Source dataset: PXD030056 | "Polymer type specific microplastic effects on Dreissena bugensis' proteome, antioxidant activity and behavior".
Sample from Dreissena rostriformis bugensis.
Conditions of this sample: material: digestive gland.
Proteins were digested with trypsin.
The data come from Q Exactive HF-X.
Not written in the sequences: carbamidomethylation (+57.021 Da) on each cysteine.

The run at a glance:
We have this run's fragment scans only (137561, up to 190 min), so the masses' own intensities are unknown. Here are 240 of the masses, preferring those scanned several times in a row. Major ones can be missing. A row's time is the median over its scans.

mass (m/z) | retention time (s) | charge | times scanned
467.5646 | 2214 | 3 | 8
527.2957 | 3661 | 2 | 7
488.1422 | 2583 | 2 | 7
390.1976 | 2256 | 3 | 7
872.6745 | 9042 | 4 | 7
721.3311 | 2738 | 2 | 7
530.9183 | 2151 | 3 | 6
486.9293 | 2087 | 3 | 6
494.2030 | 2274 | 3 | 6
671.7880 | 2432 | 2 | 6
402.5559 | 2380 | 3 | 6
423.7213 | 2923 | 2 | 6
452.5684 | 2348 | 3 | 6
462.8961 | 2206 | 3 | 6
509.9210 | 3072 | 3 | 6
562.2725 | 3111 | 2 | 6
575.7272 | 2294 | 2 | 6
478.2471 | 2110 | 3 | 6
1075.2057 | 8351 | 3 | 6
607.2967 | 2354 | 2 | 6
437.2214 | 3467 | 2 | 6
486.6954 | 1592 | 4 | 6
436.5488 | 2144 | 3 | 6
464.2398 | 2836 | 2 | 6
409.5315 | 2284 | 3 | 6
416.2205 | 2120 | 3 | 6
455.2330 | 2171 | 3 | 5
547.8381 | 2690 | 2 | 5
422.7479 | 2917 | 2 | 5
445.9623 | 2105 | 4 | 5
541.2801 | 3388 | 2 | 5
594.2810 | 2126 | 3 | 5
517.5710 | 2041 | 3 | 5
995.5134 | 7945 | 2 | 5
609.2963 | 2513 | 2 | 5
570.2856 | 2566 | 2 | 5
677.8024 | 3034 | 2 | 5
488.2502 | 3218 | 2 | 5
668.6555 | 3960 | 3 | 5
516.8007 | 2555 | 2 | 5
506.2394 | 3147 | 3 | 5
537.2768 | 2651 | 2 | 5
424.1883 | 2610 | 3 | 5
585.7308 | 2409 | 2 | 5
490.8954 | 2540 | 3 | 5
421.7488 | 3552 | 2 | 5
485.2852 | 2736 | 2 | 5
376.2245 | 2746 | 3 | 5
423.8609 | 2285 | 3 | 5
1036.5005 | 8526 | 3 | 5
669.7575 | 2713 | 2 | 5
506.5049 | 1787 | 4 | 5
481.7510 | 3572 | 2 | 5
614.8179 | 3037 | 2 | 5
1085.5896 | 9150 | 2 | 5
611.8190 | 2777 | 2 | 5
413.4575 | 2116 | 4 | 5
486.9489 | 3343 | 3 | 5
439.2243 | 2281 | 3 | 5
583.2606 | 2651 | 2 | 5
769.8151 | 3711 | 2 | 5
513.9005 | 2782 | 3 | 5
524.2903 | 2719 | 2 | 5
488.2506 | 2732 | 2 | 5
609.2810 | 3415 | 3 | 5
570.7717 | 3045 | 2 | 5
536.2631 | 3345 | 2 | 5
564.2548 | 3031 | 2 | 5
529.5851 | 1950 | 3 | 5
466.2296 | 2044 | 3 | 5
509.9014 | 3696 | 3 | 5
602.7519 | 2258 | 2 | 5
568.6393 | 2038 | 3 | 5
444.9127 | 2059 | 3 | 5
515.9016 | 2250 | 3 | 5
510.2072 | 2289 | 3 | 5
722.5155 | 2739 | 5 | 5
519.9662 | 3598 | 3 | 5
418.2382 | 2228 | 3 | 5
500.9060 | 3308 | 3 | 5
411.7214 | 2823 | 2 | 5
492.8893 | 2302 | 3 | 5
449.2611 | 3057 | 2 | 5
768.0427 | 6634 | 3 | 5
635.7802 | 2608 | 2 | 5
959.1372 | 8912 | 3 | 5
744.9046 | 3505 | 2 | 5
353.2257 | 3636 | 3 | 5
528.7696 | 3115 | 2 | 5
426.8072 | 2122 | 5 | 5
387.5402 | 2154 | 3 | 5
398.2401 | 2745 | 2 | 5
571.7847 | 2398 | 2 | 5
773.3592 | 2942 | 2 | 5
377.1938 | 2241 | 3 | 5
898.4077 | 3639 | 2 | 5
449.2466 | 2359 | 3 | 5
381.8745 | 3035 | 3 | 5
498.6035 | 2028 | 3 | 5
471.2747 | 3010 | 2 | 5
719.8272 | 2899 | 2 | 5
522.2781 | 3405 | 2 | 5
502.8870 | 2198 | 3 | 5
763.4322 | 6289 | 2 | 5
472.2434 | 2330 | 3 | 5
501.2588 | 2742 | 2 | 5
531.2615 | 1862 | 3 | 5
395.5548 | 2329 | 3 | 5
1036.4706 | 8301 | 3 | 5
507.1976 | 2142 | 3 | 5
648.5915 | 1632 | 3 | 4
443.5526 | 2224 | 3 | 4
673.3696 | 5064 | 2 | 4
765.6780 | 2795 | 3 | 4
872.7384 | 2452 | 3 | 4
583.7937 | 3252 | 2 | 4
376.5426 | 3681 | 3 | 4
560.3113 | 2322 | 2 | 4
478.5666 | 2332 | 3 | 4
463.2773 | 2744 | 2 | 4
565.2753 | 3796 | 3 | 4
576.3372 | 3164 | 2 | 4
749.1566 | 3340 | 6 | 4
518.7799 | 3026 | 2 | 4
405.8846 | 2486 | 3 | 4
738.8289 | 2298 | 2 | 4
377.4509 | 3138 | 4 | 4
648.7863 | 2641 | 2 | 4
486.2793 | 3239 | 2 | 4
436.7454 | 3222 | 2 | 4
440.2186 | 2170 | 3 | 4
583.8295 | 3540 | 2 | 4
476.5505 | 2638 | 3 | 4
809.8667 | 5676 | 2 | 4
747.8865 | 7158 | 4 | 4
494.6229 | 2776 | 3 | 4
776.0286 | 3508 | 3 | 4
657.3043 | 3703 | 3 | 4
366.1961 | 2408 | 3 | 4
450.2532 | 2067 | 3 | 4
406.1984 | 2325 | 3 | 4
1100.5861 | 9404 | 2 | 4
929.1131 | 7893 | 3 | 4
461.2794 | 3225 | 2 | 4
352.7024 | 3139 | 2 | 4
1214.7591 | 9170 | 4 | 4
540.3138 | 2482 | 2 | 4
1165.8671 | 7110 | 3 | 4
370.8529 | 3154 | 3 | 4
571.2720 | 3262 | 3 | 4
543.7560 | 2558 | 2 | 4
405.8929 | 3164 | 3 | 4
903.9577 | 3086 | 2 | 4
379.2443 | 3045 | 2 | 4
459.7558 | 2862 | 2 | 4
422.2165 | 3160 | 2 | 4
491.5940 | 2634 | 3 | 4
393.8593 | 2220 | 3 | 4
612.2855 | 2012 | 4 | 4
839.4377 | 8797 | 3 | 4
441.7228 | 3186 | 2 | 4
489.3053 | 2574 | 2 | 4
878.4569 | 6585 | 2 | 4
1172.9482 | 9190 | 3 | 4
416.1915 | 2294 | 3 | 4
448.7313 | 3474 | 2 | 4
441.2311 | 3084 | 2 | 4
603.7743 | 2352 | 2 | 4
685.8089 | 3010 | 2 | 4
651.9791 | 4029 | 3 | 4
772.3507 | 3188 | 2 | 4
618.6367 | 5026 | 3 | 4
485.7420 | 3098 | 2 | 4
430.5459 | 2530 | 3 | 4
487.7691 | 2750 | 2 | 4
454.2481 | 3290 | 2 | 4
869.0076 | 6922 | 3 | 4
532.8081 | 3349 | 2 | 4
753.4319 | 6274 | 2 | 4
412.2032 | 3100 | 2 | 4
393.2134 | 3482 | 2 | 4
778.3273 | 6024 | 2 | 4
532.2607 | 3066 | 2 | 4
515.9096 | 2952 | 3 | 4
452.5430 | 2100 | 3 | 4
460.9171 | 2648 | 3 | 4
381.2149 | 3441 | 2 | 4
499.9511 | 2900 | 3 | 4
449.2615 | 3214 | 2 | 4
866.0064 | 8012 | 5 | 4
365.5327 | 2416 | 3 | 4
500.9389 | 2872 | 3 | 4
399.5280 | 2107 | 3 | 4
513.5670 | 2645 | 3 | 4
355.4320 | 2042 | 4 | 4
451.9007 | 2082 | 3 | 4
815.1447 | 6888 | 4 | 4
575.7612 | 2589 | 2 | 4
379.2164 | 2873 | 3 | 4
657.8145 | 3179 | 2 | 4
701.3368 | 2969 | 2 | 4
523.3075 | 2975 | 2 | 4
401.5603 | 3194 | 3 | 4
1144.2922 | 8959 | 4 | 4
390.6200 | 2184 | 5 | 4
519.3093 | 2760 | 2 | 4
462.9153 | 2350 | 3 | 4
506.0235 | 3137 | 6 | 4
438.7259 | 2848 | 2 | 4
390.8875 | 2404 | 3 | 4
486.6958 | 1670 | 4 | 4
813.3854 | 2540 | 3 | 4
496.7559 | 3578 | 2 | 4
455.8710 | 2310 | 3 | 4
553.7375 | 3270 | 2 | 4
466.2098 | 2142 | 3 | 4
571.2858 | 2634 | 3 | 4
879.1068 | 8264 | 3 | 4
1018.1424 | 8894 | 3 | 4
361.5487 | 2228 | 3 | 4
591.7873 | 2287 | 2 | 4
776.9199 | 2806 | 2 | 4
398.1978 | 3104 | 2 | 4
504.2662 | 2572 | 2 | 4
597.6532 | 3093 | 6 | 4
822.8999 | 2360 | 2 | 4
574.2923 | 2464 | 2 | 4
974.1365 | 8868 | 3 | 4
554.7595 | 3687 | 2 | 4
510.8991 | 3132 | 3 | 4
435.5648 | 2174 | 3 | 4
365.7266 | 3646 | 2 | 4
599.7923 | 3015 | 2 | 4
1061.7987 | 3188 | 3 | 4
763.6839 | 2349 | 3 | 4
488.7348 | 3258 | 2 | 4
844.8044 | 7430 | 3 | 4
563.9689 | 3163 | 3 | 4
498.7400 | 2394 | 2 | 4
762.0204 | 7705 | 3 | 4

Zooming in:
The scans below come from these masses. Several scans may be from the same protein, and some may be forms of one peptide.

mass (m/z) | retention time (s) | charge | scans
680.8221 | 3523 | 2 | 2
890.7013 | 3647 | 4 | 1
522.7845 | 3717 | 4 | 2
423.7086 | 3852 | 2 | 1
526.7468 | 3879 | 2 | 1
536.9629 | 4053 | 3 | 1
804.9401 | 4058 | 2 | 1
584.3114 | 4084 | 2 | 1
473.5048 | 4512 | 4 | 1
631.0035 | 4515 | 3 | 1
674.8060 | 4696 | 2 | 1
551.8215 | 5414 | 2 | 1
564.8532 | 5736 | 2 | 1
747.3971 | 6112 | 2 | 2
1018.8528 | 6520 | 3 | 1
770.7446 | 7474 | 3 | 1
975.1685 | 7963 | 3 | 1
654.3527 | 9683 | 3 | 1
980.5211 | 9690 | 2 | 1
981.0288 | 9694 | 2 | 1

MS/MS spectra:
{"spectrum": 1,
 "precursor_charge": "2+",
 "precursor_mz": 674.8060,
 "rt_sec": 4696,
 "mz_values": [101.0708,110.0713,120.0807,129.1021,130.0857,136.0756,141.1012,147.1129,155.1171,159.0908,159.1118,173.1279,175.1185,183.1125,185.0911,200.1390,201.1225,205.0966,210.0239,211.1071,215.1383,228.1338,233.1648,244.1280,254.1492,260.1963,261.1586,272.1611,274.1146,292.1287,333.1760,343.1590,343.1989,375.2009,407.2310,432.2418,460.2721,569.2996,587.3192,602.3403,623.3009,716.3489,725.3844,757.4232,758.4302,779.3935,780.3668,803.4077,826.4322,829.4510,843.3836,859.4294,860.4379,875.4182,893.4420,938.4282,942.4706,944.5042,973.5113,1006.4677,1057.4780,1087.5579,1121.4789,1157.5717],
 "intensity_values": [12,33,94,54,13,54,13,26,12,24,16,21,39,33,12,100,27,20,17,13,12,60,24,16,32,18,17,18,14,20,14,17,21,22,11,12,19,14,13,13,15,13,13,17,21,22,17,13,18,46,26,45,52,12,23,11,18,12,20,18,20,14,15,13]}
Hits:
* NLDYGYTDM(+15.99)LK (prob. 99%)
Source protein: N-acylethanolamine-hydrolyzing acid amidase (DPMN_052570, A0A9D4HPX7, Dreissena polymorpha)
Marked peaks:
129.1021 y1-H2O
130.0857 y1-NH3
136.0756 imm. Y
147.1129 y1
200.1390 a2
211.1071 b2-NH3
228.1338 b2
260.1963 y2
343.1590 b3
407.2310 y3
623.3009 y5
779.3935 y7-CH4SO
843.3836 y7
1006.4677 y8
1057.4780 y9-CH4SO
1121.4789 y9

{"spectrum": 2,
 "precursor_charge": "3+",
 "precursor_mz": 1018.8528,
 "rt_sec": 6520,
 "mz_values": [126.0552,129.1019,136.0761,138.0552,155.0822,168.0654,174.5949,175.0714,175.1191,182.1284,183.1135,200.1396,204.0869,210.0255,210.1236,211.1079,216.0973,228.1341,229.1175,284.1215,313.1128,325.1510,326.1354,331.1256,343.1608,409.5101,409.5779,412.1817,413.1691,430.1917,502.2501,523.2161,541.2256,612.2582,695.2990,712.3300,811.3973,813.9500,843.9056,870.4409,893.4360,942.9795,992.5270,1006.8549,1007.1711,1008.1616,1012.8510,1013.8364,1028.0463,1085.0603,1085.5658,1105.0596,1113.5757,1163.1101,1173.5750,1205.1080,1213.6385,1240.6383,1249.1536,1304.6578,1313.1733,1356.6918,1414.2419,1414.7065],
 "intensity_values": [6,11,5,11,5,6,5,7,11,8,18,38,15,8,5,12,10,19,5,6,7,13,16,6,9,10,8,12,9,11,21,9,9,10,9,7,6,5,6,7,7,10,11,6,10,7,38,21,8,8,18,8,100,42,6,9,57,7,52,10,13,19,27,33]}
Hits:
* QVDSQATVGNAVVVQVTGELSNNGQPMRR (prob. 90%)
Source protein: Ras GTPase-activating protein-binding protein 2 (DPMN_027039, A0A9D4LUI1, Dreissena polymorpha)
Marked peaks:
175.1191 y1
200.1396 a2
210.1236 b2-H2O
211.1079 b2-NH3
216.0973 SQ internal
228.1341 b2
313.1128 DSQ-H2O internal
325.1510 b3-H2O
326.1354 b3-NH3
331.1256 DSQ internal
343.1608 b3
412.1817 b4-H2O
413.1691 b4-NH3
430.1917 b4
541.2256 b5-NH3
612.2582 b6-NH3
712.3300 b7-H2O
811.3973 b8-H2O
843.9056 y15^2
942.9795 y17^2
992.5270 y18^2
1012.8510 precursor-H2O^3
1028.0463 y19^2
1085.0603 y20^2
1085.5658 y20^2 iso1
1105.0596 y21-NH3^2
1113.5757 y21^2
1163.1101 y22^2
1205.1080 y23-NH3^2
1213.6385 y23^2
1240.6383 y24-NH3^2
1249.1536 y24^2
1304.6578 y25-NH3^2
1313.1733 y25^2
1356.6918 y26^2

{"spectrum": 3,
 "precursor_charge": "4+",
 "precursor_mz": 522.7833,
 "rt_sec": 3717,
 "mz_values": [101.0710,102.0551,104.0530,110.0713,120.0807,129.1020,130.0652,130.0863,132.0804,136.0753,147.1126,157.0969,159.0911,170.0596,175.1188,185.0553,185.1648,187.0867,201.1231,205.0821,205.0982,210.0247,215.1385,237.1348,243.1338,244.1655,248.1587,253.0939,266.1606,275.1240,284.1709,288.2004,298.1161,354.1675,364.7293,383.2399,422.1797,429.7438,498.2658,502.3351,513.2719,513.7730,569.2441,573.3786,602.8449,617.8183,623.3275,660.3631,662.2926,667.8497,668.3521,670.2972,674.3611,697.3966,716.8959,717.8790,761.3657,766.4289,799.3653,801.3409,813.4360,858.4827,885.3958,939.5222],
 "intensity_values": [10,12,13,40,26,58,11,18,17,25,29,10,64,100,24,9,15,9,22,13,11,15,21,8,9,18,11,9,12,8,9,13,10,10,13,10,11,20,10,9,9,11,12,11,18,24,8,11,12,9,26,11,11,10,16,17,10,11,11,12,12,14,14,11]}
Hits: no confident match

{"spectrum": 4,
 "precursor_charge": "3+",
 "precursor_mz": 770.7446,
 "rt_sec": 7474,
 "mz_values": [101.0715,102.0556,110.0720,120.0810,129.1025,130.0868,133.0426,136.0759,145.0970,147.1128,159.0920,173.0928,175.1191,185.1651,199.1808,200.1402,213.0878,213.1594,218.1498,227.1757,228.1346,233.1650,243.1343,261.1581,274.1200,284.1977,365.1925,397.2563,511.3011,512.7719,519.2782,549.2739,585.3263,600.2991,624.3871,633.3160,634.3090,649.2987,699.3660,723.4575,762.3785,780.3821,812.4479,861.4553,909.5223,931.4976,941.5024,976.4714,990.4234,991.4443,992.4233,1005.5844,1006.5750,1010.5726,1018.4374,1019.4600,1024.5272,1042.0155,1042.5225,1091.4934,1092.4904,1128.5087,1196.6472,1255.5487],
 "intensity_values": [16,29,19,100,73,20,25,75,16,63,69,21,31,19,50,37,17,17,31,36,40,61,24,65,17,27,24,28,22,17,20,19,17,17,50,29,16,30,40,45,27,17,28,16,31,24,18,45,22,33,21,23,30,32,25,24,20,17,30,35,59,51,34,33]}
Hits:
* NLKEDVLETAGETWVLNHIK isolated at M+1 (prob. 99%)
Source protein: DUF1772 domain-containing protein (DPMN_150524, A0A9D4FGM0, Dreissena polymorpha)
Marked peaks:
102.0556 imm. E
110.0720 imm. H
129.1025 y1-H2O
130.0868 y1-NH3
147.1128 y1
159.0920 imm. W
200.1402 a2
228.1346 b2
365.1925 LNH internal
397.2563 y3
511.3011 y4
512.7719 b9-H2O^2
600.2991 b5
624.3871 y5
699.3660 b6
723.4575 y6
812.4479 b7
909.5223 y7
941.5024 b8
1010.5726 y8
1024.5272 b9-H2O
1042.5225 b9
1196.6472 y10

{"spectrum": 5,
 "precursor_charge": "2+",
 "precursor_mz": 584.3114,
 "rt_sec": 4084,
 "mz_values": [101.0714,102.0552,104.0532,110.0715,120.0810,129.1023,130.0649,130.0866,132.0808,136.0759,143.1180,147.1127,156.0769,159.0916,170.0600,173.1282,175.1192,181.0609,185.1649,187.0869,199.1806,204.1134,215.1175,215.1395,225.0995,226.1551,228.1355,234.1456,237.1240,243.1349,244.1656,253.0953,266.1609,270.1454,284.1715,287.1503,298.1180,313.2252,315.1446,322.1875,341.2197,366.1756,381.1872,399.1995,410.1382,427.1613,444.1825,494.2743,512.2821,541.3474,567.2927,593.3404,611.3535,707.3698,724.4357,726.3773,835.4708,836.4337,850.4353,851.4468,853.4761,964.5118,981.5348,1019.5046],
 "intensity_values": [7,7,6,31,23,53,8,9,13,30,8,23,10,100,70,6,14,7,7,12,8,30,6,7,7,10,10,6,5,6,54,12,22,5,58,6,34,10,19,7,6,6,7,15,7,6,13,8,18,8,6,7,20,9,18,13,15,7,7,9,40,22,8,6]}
Hits: no reliable match

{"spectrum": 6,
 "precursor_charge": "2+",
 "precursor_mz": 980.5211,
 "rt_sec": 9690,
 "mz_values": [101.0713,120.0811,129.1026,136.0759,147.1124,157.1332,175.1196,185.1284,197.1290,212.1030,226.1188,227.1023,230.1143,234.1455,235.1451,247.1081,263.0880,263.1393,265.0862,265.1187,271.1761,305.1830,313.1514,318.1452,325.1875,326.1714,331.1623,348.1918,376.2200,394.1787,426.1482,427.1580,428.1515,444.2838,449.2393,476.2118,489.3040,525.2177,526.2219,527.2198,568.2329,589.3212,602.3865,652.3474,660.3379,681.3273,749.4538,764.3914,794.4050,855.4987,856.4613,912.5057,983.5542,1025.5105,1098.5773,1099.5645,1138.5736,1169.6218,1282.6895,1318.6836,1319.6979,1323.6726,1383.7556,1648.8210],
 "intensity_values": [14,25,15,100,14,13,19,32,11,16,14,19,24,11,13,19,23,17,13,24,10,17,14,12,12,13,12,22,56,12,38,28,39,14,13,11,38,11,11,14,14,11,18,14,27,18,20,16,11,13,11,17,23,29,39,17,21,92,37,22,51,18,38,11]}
Hits:
* LAYTQTIADAYFIIAGTK (prob. 99%)
Source protein: N-acylethanolamine-hydrolyzing acid amidase (DPMN_052570, A0A9D4HPX7, Dreissena polymorpha)
Marked peaks:
101.0713 imm. Q
120.0811 imm. F
129.1026 y1-H2O
136.0759 imm. Y
147.1124 y1
157.1332 a2
185.1284 b2
212.1030 TQ-H2O internal
230.1143 TQ internal
247.1081 YT-H2O internal
265.1187 YT internal
305.1830 y3
313.1514 TQT-H2O internal
331.1623 TQT internal
348.1918 b3
376.2200 y4
449.2393 b4
489.3040 y5
602.3865 y6
660.3379 b6-H2O
749.4538 y7
983.5542 y9
1098.5773 y10
1169.6218 y11
1282.6895 y12
1383.7556 y13

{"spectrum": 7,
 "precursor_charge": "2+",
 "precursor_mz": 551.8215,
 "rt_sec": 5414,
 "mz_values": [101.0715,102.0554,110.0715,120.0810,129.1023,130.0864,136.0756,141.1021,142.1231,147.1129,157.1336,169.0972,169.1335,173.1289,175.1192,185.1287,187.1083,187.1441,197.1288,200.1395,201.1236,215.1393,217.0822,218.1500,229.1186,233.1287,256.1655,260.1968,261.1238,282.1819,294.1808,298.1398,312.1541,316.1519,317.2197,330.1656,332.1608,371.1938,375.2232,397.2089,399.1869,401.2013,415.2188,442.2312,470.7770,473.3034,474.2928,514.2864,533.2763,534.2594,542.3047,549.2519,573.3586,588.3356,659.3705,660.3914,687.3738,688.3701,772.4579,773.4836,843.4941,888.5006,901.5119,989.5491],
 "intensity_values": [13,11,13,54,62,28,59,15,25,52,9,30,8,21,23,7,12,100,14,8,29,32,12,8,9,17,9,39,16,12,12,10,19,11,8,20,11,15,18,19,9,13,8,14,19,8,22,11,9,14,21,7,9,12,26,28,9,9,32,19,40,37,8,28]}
Hits:
* ITDLSVVDIK (prob. 99%)
Source protein: VWFA domain-containing protein (DPMN_096816, A0A9D4R4U5, Dreissena polymorpha)
Marked peaks:
129.1023 y1-H2O
130.0864 y1-NH3
147.1129 y1
187.1441 a2
197.1288 b2-H2O
215.1393 b2
260.1968 y2
298.1398 DLS-H2O internal
312.1541 b3-H2O
316.1519 DLS internal
330.1656 b3
375.2232 y3
401.2013 SVVD internal
415.2188 DLSV internal
474.2928 y4
573.3586 y5
660.3914 y6
773.4836 y7
888.5006 y8
989.5491 y9

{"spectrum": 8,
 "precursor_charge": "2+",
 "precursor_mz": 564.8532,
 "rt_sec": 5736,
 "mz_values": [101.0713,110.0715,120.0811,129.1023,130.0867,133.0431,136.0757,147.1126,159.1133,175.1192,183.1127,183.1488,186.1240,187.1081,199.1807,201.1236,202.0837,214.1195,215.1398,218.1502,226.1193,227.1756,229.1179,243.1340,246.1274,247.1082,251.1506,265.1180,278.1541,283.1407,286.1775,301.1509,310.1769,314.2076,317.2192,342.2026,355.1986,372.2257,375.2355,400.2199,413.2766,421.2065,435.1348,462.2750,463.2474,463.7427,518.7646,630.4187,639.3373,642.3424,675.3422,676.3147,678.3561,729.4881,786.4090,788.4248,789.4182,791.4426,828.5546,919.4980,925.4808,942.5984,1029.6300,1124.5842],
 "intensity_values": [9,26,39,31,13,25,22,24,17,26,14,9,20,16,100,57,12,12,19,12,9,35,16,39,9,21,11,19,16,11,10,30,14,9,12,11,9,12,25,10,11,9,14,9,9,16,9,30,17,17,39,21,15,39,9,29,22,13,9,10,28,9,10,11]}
Hits:
* VSNVVSILVAK (prob. 99%)
Source protein: VWFA domain-containing protein (DPMN_096816, A0A9D4R4U5, Dreissena polymorpha)
Marked peaks:
129.1023 y1-H2O
130.0867 y1-NH3
147.1126 y1
159.1133 a2
187.1081 b2
201.1236 y2-NH3
218.1502 y2
283.1407 b3-H2O
286.1775 VVS internal
301.1509 b3
314.2076 SIL internal
317.2192 y3
372.2257 a4
400.2199 b4
413.2766 y4-NH3
630.4187 y6
729.4881 y7
828.5546 y8
942.5984 y9
1029.6300 y10
Another precursor seems to contribute: LILEVAQHLGENTVR, charge 3, m/z 564.65; its peaks: y1 175.1192, b2 227.1756, y3 375.2355, y6 675.3422, y7 788.4248, y8 925.4808, y10 1124.5842

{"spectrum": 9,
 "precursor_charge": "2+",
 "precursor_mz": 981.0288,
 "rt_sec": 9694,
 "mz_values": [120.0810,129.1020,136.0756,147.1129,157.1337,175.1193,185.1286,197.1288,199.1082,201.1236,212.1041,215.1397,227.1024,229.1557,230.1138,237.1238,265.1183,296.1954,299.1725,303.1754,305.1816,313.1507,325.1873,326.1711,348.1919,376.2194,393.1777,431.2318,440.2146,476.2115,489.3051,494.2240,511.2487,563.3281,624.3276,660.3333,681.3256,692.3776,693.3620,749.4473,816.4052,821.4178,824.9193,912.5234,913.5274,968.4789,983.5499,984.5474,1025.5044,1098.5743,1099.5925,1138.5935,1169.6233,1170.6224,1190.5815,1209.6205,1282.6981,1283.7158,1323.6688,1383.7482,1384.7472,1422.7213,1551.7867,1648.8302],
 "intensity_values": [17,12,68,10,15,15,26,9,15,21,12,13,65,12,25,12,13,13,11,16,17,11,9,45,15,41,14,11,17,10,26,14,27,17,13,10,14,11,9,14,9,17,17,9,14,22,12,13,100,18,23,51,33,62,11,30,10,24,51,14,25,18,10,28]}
Hits:
* LAYTQTIADAYFIIAGTK isolated at M+1 (prob. 99%)
Source protein: N-acylethanolamine-hydrolyzing acid amidase (DPMN_052570, A0A9D4HPX7, Dreissena polymorpha)
Marked peaks:
120.0810 imm. F
129.1020 y1-H2O
136.0756 imm. Y
147.1129 y1
157.1337 a2
185.1286 b2
212.1041 AGT-H2O internal
230.1138 AGT internal
305.1816 y3
348.1919 b3
376.2194 y4
393.1777 YTQ internal
431.2318 b4-H2O
489.3051 y5
494.2240 YTQT internal
660.3333 b6-H2O
692.3776 y13^2
749.4473 y7
912.5234 y8
913.5274 y8 iso1
983.5499 y9
984.5474 y9 iso1
1098.5743 y10
1169.6233 y11
1170.6224 y11 iso1
1282.6981 y12
1383.7482 y13
1384.7472 y13 iso1

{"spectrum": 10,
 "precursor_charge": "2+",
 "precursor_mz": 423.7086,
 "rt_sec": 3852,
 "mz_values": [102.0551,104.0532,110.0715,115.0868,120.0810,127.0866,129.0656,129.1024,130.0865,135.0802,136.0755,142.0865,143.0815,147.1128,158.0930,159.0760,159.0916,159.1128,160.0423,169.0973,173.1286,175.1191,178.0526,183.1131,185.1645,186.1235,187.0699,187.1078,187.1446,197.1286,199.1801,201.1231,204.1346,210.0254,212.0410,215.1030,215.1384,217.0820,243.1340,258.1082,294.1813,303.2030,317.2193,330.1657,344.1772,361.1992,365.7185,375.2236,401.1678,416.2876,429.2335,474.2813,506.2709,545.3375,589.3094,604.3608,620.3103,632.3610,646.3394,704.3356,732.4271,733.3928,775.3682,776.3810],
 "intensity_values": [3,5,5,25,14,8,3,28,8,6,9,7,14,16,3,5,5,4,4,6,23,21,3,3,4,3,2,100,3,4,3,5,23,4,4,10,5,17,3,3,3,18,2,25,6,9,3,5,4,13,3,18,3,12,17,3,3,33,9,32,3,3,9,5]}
Hits:
* AADDIWR (prob. 99%)
Source protein: N-acylethanolamine-hydrolyzing acid amidase (DPMN_052570, A0A9D4HPX7, Dreissena polymorpha)
Marked peaks:
115.0868 a2
143.0815 b2
158.0930 y1-NH3
159.0916 imm. W
175.1191 y1
258.1082 b3
361.1992 y2
474.2813 y3
589.3094 y4
704.3356 y5
775.3682 y6

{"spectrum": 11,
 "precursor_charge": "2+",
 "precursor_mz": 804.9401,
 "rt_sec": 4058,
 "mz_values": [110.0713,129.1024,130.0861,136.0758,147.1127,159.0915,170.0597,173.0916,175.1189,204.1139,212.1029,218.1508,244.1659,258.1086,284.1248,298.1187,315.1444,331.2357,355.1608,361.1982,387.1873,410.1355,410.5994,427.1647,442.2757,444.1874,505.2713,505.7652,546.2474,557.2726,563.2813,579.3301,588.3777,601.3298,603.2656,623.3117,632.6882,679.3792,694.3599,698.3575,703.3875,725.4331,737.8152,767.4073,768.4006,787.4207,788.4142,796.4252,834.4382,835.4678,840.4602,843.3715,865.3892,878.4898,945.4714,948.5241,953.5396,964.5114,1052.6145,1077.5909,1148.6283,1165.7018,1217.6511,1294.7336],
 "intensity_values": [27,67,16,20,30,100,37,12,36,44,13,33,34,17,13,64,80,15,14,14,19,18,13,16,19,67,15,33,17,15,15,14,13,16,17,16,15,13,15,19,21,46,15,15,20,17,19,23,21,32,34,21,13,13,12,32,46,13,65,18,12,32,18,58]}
Hits: no confident match

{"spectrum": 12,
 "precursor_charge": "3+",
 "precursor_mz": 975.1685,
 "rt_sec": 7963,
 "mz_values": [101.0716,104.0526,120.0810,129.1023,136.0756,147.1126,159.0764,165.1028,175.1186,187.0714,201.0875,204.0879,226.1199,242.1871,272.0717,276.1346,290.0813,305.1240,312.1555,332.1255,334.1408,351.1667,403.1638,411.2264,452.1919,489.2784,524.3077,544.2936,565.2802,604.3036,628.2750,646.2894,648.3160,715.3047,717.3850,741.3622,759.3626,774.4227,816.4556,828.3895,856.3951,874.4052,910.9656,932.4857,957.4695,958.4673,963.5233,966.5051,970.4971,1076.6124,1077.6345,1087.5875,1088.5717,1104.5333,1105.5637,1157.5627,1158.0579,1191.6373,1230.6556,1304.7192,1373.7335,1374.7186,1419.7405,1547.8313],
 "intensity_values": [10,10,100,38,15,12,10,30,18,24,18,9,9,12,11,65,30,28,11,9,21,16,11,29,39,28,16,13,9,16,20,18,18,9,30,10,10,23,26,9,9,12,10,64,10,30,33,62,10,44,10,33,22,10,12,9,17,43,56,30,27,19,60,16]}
Hits: no peptide assigned

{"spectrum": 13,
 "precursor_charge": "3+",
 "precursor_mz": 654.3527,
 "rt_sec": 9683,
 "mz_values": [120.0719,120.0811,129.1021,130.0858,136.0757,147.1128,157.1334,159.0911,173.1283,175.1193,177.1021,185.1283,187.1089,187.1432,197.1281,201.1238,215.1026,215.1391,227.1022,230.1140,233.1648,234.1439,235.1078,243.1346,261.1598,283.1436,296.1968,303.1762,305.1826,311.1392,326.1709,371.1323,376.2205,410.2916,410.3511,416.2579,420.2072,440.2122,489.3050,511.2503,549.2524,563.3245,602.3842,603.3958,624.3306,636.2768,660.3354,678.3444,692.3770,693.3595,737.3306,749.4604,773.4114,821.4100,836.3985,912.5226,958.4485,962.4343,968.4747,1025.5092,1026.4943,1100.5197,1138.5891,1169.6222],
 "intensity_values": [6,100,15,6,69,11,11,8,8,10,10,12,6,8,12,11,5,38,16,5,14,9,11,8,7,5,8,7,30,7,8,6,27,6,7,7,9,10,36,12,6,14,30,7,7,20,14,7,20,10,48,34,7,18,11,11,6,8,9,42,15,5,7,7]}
Hits:
* LAYTQTIADAYFIIAGTK isolated at M+1 (prob. 99%)
Source protein: N-acylethanolamine-hydrolyzing acid amidase (DPMN_052570, A0A9D4HPX7, Dreissena polymorpha)
Marked peaks:
120.0811 imm. F
129.1021 y1-H2O
130.0858 y1-NH3
136.0757 imm. Y
147.1128 y1
157.1334 a2
185.1283 b2
187.1432 TI-CO internal
197.1281 TI-H2O internal
215.1391 TI internal
230.1140 TQ internal
233.1648 FI-CO internal
235.1078 AY internal
261.1598 FI internal
283.1436 YF-CO internal
305.1826 y3
311.1392 YF internal
376.2205 y4
489.3050 y5
602.3842 y6
660.3354 b6-H2O
678.3444 b6
692.3770 y13^2
749.4604 y7
773.4114 b7-H2O
912.5226 y8
1169.6222 y11

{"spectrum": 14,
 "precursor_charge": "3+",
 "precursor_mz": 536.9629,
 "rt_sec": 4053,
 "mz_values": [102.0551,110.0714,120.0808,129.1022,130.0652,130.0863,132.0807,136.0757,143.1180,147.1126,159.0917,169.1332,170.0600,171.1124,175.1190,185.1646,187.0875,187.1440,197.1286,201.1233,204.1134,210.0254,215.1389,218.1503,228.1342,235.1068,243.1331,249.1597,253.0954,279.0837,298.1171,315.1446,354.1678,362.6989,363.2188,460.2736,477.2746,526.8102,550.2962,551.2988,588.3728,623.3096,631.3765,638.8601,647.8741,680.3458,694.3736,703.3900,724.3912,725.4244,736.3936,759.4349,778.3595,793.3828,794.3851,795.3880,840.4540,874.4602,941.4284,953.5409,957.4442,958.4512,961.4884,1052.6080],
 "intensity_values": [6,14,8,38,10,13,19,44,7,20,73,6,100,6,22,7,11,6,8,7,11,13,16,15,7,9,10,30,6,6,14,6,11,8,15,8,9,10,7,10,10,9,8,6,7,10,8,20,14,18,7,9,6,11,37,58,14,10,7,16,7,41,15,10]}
Hits: no reliable match

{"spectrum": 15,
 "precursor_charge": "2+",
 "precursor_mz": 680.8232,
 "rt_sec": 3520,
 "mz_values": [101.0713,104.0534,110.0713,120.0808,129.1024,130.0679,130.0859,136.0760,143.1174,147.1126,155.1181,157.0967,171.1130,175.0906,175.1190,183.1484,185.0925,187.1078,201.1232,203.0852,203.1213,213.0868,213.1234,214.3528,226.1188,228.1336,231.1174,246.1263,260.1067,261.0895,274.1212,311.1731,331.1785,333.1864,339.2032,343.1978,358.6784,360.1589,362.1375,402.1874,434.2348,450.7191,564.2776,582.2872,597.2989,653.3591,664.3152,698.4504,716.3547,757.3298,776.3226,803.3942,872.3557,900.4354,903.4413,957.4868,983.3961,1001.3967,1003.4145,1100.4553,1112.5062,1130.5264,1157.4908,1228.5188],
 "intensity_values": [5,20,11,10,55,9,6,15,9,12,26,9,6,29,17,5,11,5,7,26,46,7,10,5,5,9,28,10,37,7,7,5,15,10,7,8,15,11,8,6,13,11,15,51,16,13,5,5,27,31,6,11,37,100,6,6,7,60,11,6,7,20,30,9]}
Hits:
* VMETPSPQCVGR (prob. 99%)
Source protein: Ras GTPase-activating protein-binding protein 2 (DPMN_027039, A0A9D4LUI1, Dreissena polymorpha)
Marked peaks:
101.0713 imm. Q
104.0534 imm. M
175.1190 y1
203.1213 a2
231.1174 b2
358.6784 y6^2
360.1589 b3
362.1375 MET internal
402.1874 y7^2
450.7191 y8^2
716.3547 y6
803.3942 y7
900.4354 y8
1112.5062 y10-H2O
1130.5264 y10

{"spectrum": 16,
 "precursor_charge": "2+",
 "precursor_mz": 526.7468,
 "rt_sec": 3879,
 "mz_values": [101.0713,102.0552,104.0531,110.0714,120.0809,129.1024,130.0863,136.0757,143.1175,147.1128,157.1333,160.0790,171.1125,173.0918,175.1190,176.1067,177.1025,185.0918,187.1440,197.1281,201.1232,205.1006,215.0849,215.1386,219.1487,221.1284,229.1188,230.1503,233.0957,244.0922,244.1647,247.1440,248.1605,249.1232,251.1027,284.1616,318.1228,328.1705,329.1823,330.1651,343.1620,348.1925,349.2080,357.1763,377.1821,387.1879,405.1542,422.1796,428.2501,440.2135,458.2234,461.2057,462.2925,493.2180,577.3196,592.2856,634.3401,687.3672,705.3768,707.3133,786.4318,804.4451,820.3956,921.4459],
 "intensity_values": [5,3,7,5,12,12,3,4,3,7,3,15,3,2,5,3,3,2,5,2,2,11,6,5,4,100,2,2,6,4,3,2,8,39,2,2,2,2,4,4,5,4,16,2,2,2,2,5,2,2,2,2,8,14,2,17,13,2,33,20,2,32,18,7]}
Hits:
* MTLDVASCR (prob. 99%)
Source protein: DUF1772 domain-containing protein (DPMN_150524, A0A9D4FGM0, Dreissena polymorpha)
Marked peaks:
104.0531 imm. M
175.1190 y1
205.1006 a2
215.0849 b2-H2O
233.0957 b2
318.1228 y2-NH3
328.1705 b3-H2O
330.1651 TLD internal
405.1542 y3-NH3
422.1796 y3
461.2057 b4
493.2180 y4
592.2856 y5
707.3133 y6
820.3956 y7
921.4459 y8
Another precursor seems to contribute: TFVAGDITTK, charge 2, m/z 526.79; its peaks: y1 147.1128, y2 248.1605, b2 249.1232, b3 348.1925, y3 349.2080, y4 462.2925, y5 577.3196, y6 634.3401, y7 705.3768, y8 804.4451

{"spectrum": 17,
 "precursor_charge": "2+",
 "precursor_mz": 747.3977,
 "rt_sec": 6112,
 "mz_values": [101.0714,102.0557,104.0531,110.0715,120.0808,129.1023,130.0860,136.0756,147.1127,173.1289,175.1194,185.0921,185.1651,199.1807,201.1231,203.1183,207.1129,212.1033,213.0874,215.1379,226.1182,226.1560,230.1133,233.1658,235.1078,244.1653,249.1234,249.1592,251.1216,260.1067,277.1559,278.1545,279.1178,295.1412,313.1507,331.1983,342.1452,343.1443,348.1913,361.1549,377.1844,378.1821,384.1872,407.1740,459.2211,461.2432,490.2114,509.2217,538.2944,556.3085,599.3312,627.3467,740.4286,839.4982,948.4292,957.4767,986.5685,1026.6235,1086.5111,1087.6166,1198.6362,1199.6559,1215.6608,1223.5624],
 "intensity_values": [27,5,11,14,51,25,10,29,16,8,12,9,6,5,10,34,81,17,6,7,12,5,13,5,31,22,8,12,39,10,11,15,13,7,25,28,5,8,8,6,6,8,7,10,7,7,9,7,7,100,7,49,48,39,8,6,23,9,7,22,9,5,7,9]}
Hits:
* FMQTFVLAPQSPK (prob. 99%)
Source protein: Ras GTPase-activating protein-binding protein 2 (DPMN_027039, A0A9D4LUI1, Dreissena polymorpha)
Marked peaks:
101.0714 imm. Q
104.0531 imm. M
120.0808 imm. F
129.1023 y1-H2O
130.0860 y1-NH3
147.1127 y1
185.0921 SP internal
212.1033 QT-H2O internal
226.1182 PQ internal
226.1560 y2-H2O
230.1133 QT internal
244.1653 y2
249.1234 TF internal
251.1216 a2
260.1067 MQ internal
279.1178 b2
295.1412 PQS-H2O internal
313.1507 PQS internal
331.1983 y3
343.1443 MQT-H2O internal
348.1913 TFV internal
361.1549 MQT internal
377.1844 QTF internal
384.1872 APQS internal
407.1740 b3
490.2114 b4-H2O
538.2944 y5-H2O
556.3085 y5
599.3312 y11-H2O^2
627.3467 y6
740.4286 y7
839.4982 y8
986.5685 y9
1087.6166 y10
1198.6362 y11-NH3
1215.6608 y11

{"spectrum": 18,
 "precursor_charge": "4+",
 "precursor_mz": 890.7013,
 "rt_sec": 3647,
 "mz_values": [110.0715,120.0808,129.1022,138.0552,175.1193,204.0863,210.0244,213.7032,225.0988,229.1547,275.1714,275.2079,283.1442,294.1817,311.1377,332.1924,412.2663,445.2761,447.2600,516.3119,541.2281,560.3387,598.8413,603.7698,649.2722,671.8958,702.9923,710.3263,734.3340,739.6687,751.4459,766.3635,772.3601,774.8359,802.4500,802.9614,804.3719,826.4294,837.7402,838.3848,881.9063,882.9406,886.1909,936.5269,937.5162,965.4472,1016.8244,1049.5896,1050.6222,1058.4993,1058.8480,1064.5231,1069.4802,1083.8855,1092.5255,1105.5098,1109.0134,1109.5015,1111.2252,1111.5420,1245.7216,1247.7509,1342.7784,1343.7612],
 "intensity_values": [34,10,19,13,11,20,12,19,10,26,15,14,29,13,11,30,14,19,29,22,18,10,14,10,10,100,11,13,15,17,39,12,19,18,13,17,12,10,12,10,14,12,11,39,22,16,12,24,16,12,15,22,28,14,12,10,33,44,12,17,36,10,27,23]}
Hits:
* FYSHNSSFVHGGVEKPGEEQPPVIGQPEIHKK isolated at M+1 (prob. 90%)
Source protein: Ras GTPase-activating protein-binding protein 2 (DPMN_027039, A0A9D4LUI1, Dreissena polymorpha)
Marked peaks:
110.0715 imm. H
120.0808 imm. F
129.1022 y1-H2O
225.0988 SH internal
275.2079 y2
283.1442 a2
294.1817 PPV internal
311.1377 b2
412.2663 y3
541.2281 PGEEQ internal
603.7698 b10^2
649.2722 b5
671.8958 y12^2
710.3263 b13^2
739.6687 b20^3
751.4459 y6
804.3719 b22^3
886.1909 precursor-NH3^4
936.5269 y8
1069.4802 b9
1109.0134 b20^2
1245.7216 y11
1342.7784 y12

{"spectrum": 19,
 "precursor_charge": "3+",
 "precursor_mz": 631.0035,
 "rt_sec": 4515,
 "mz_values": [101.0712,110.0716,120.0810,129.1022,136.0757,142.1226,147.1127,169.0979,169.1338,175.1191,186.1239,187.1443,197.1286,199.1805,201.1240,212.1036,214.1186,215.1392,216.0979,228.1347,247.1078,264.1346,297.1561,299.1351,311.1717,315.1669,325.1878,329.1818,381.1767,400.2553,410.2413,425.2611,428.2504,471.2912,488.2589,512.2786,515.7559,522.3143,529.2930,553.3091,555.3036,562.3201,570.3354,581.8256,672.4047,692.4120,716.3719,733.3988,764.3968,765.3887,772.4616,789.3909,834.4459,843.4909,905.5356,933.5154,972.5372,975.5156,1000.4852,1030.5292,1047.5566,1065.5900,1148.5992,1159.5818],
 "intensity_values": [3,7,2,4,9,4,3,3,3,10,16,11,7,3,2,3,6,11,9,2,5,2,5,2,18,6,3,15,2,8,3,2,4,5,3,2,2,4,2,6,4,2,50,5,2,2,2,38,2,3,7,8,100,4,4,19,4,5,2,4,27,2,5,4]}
Hits:
* QYYTLLHEAPLHLHR (prob. 90%)
Source protein: Ras GTPase-activating protein-binding protein 2 (DPMN_027039, A0A9D4LUI1, Dreissena polymorpha)
Marked peaks:
101.0712 a1
110.0716 imm. H
136.0757 imm. Y
175.1191 y1
264.1346 a2
425.2611 y3
515.7559 b8-H2O^2
555.3036 y9^2
562.3201 y4
764.3968 b6-H2O
765.3887 b6-NH3
772.4616 y6
843.4909 y7
972.5372 y8

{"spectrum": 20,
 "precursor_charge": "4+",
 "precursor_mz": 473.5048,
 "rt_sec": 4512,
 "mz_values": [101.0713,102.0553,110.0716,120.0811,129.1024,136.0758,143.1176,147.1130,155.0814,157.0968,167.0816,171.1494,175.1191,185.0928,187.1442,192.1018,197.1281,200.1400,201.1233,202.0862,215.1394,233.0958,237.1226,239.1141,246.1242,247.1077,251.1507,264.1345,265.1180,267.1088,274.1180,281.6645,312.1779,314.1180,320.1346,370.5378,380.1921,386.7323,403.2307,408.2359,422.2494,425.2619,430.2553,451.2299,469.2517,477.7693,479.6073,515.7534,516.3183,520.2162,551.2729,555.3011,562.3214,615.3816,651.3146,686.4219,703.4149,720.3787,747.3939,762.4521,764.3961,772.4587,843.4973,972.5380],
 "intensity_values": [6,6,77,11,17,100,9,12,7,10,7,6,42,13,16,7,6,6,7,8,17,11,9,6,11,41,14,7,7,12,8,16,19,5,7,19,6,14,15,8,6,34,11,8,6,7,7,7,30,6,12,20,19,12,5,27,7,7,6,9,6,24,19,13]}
Same neutral mass as scan 19, in a different charge state and at about the same time. Recurring here: scan 19's y1, y3, y4, y6, y7, y8 and y9^2.
Hits:
* QYYTLLHEAPLHLHR (prob. 99%)
Source protein: Ras GTPase-activating protein-binding protein 2 (DPMN_027039, A0A9D4LUI1, Dreissena polymorpha)
Marked peaks:
101.0713 a1
102.0553 imm. E
110.0716 imm. H
136.0758 imm. Y
175.1191 y1
187.1442 TL-CO internal
197.1281 TL-H2O internal
215.1394 TL internal
237.1226 YT-CO internal
239.1141 HE-CO internal
247.1077 YT-H2O internal
251.1507 LH internal
264.1345 a2
265.1180 YT internal
267.1088 HE internal
274.1180 b2-H2O
281.6645 y4^2
312.1779 y2
370.5378 y9^3
380.1921 LHE internal
386.7323 y6^2
408.2359 y10^3
422.2494 y7^2
425.2619 y3
451.2299 b7-H2O^2
469.2517 precursor-NH3^4
477.7693 y8-H2O^2
479.6073 y12^3
515.7534 b8-H2O^2
551.2729 b9-H2O^2
555.3011 y9^2
562.3214 y4
651.3146 b5-H2O
764.3961 b6-H2O
772.4587 y6
843.4973 y7
972.5380 y8

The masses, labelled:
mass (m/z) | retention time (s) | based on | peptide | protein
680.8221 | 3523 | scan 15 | VMETPSPQCVGR | Ras GTPase-activating protein-binding protein 2 (A0A9D4LUI1)
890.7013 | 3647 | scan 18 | FYSHNSSFVHGGVEKPGEEQPPVIGQPEIHKK isolated at M+1 | Ras GTPase-activating protein-binding protein 2 (A0A9D4LUI1)
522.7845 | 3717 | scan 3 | no label | -
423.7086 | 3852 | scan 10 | AADDIWR | N-acylethanolamine-hydrolyzing acid amidase (A0A9D4HPX7)
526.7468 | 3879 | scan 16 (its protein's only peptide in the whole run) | MTLDVASCR | DUF1772 domain-containing protein (A0A9D4FGM0) (rests on one peptide)
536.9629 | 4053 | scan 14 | no label | -
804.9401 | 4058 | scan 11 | no label | -
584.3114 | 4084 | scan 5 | no label | -
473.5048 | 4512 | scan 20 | QYYTLLHEAPLHLHR | Ras GTPase-activating protein-binding protein 2 (A0A9D4LUI1)
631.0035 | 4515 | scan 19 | QYYTLLHEAPLHLHR | Ras GTPase-activating protein-binding protein 2 (A0A9D4LUI1)
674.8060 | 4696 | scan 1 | NLDYGYTDM(+15.99)LK | N-acylethanolamine-hydrolyzing acid amidase (A0A9D4HPX7)
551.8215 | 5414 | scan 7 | ITDLSVVDIK | VWFA domain-containing protein (A0A9D4R4U5)
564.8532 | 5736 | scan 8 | VSNVVSILVAK | VWFA domain-containing protein (A0A9D4R4U5)
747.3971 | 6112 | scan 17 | FMQTFVLAPQSPK | Ras GTPase-activating protein-binding protein 2 (A0A9D4LUI1)
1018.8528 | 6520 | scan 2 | QVDSQATVGNAVVVQVTGELSNNGQPMRR | Ras GTPase-activating protein-binding protein 2 (A0A9D4LUI1)
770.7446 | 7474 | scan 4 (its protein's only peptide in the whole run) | NLKEDVLETAGETWVLNHIK isolated at M+1 | DUF1772 domain-containing protein (A0A9D4FGM0) (rests on one peptide)
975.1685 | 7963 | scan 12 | no label | -
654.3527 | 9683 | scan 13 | LAYTQTIADAYFIIAGTK isolated at M+1 | N-acylethanolamine-hydrolyzing acid amidase (A0A9D4HPX7)
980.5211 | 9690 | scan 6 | LAYTQTIADAYFIIAGTK | N-acylethanolamine-hydrolyzing acid amidase (A0A9D4HPX7)
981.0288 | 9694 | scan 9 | LAYTQTIADAYFIIAGTK isolated at M+1 | N-acylethanolamine-hydrolyzing acid amidase (A0A9D4HPX7)

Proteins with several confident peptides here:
- Scans 1, 6, 9, 10 and 13: 3 peptides of N-acylethanolamine-hydrolyzing acid amidase (DPMN_052570, A0A9D4HPX7, Dreissena polymorpha). These scans cover residues 134-144, 229-246 and 259-265 of its 347 residues.
- Scans 2, 15, 17, 18, 19 and 20: 5 peptides of Ras GTPase-activating protein-binding protein 2 (DPMN_027039, A0A9D4LUI1, Dreissena polymorpha). These scans cover residues 2-13, 18-64 and 79-120 of its 471 residues.
- Scans 4 and 16: 2 peptides of DUF1772 domain-containing protein (DPMN_150524, A0A9D4FGM0, Dreissena polymorpha). These scans cover residues 38-46 and 112-131 of its 157 residues.
- Scans 7 and 8: 2 peptides of VWFA domain-containing protein (DPMN_096816, A0A9D4R4U5, Dreissena polymorpha). These scans cover residues 733-742 and 842-852 of its 913 residues.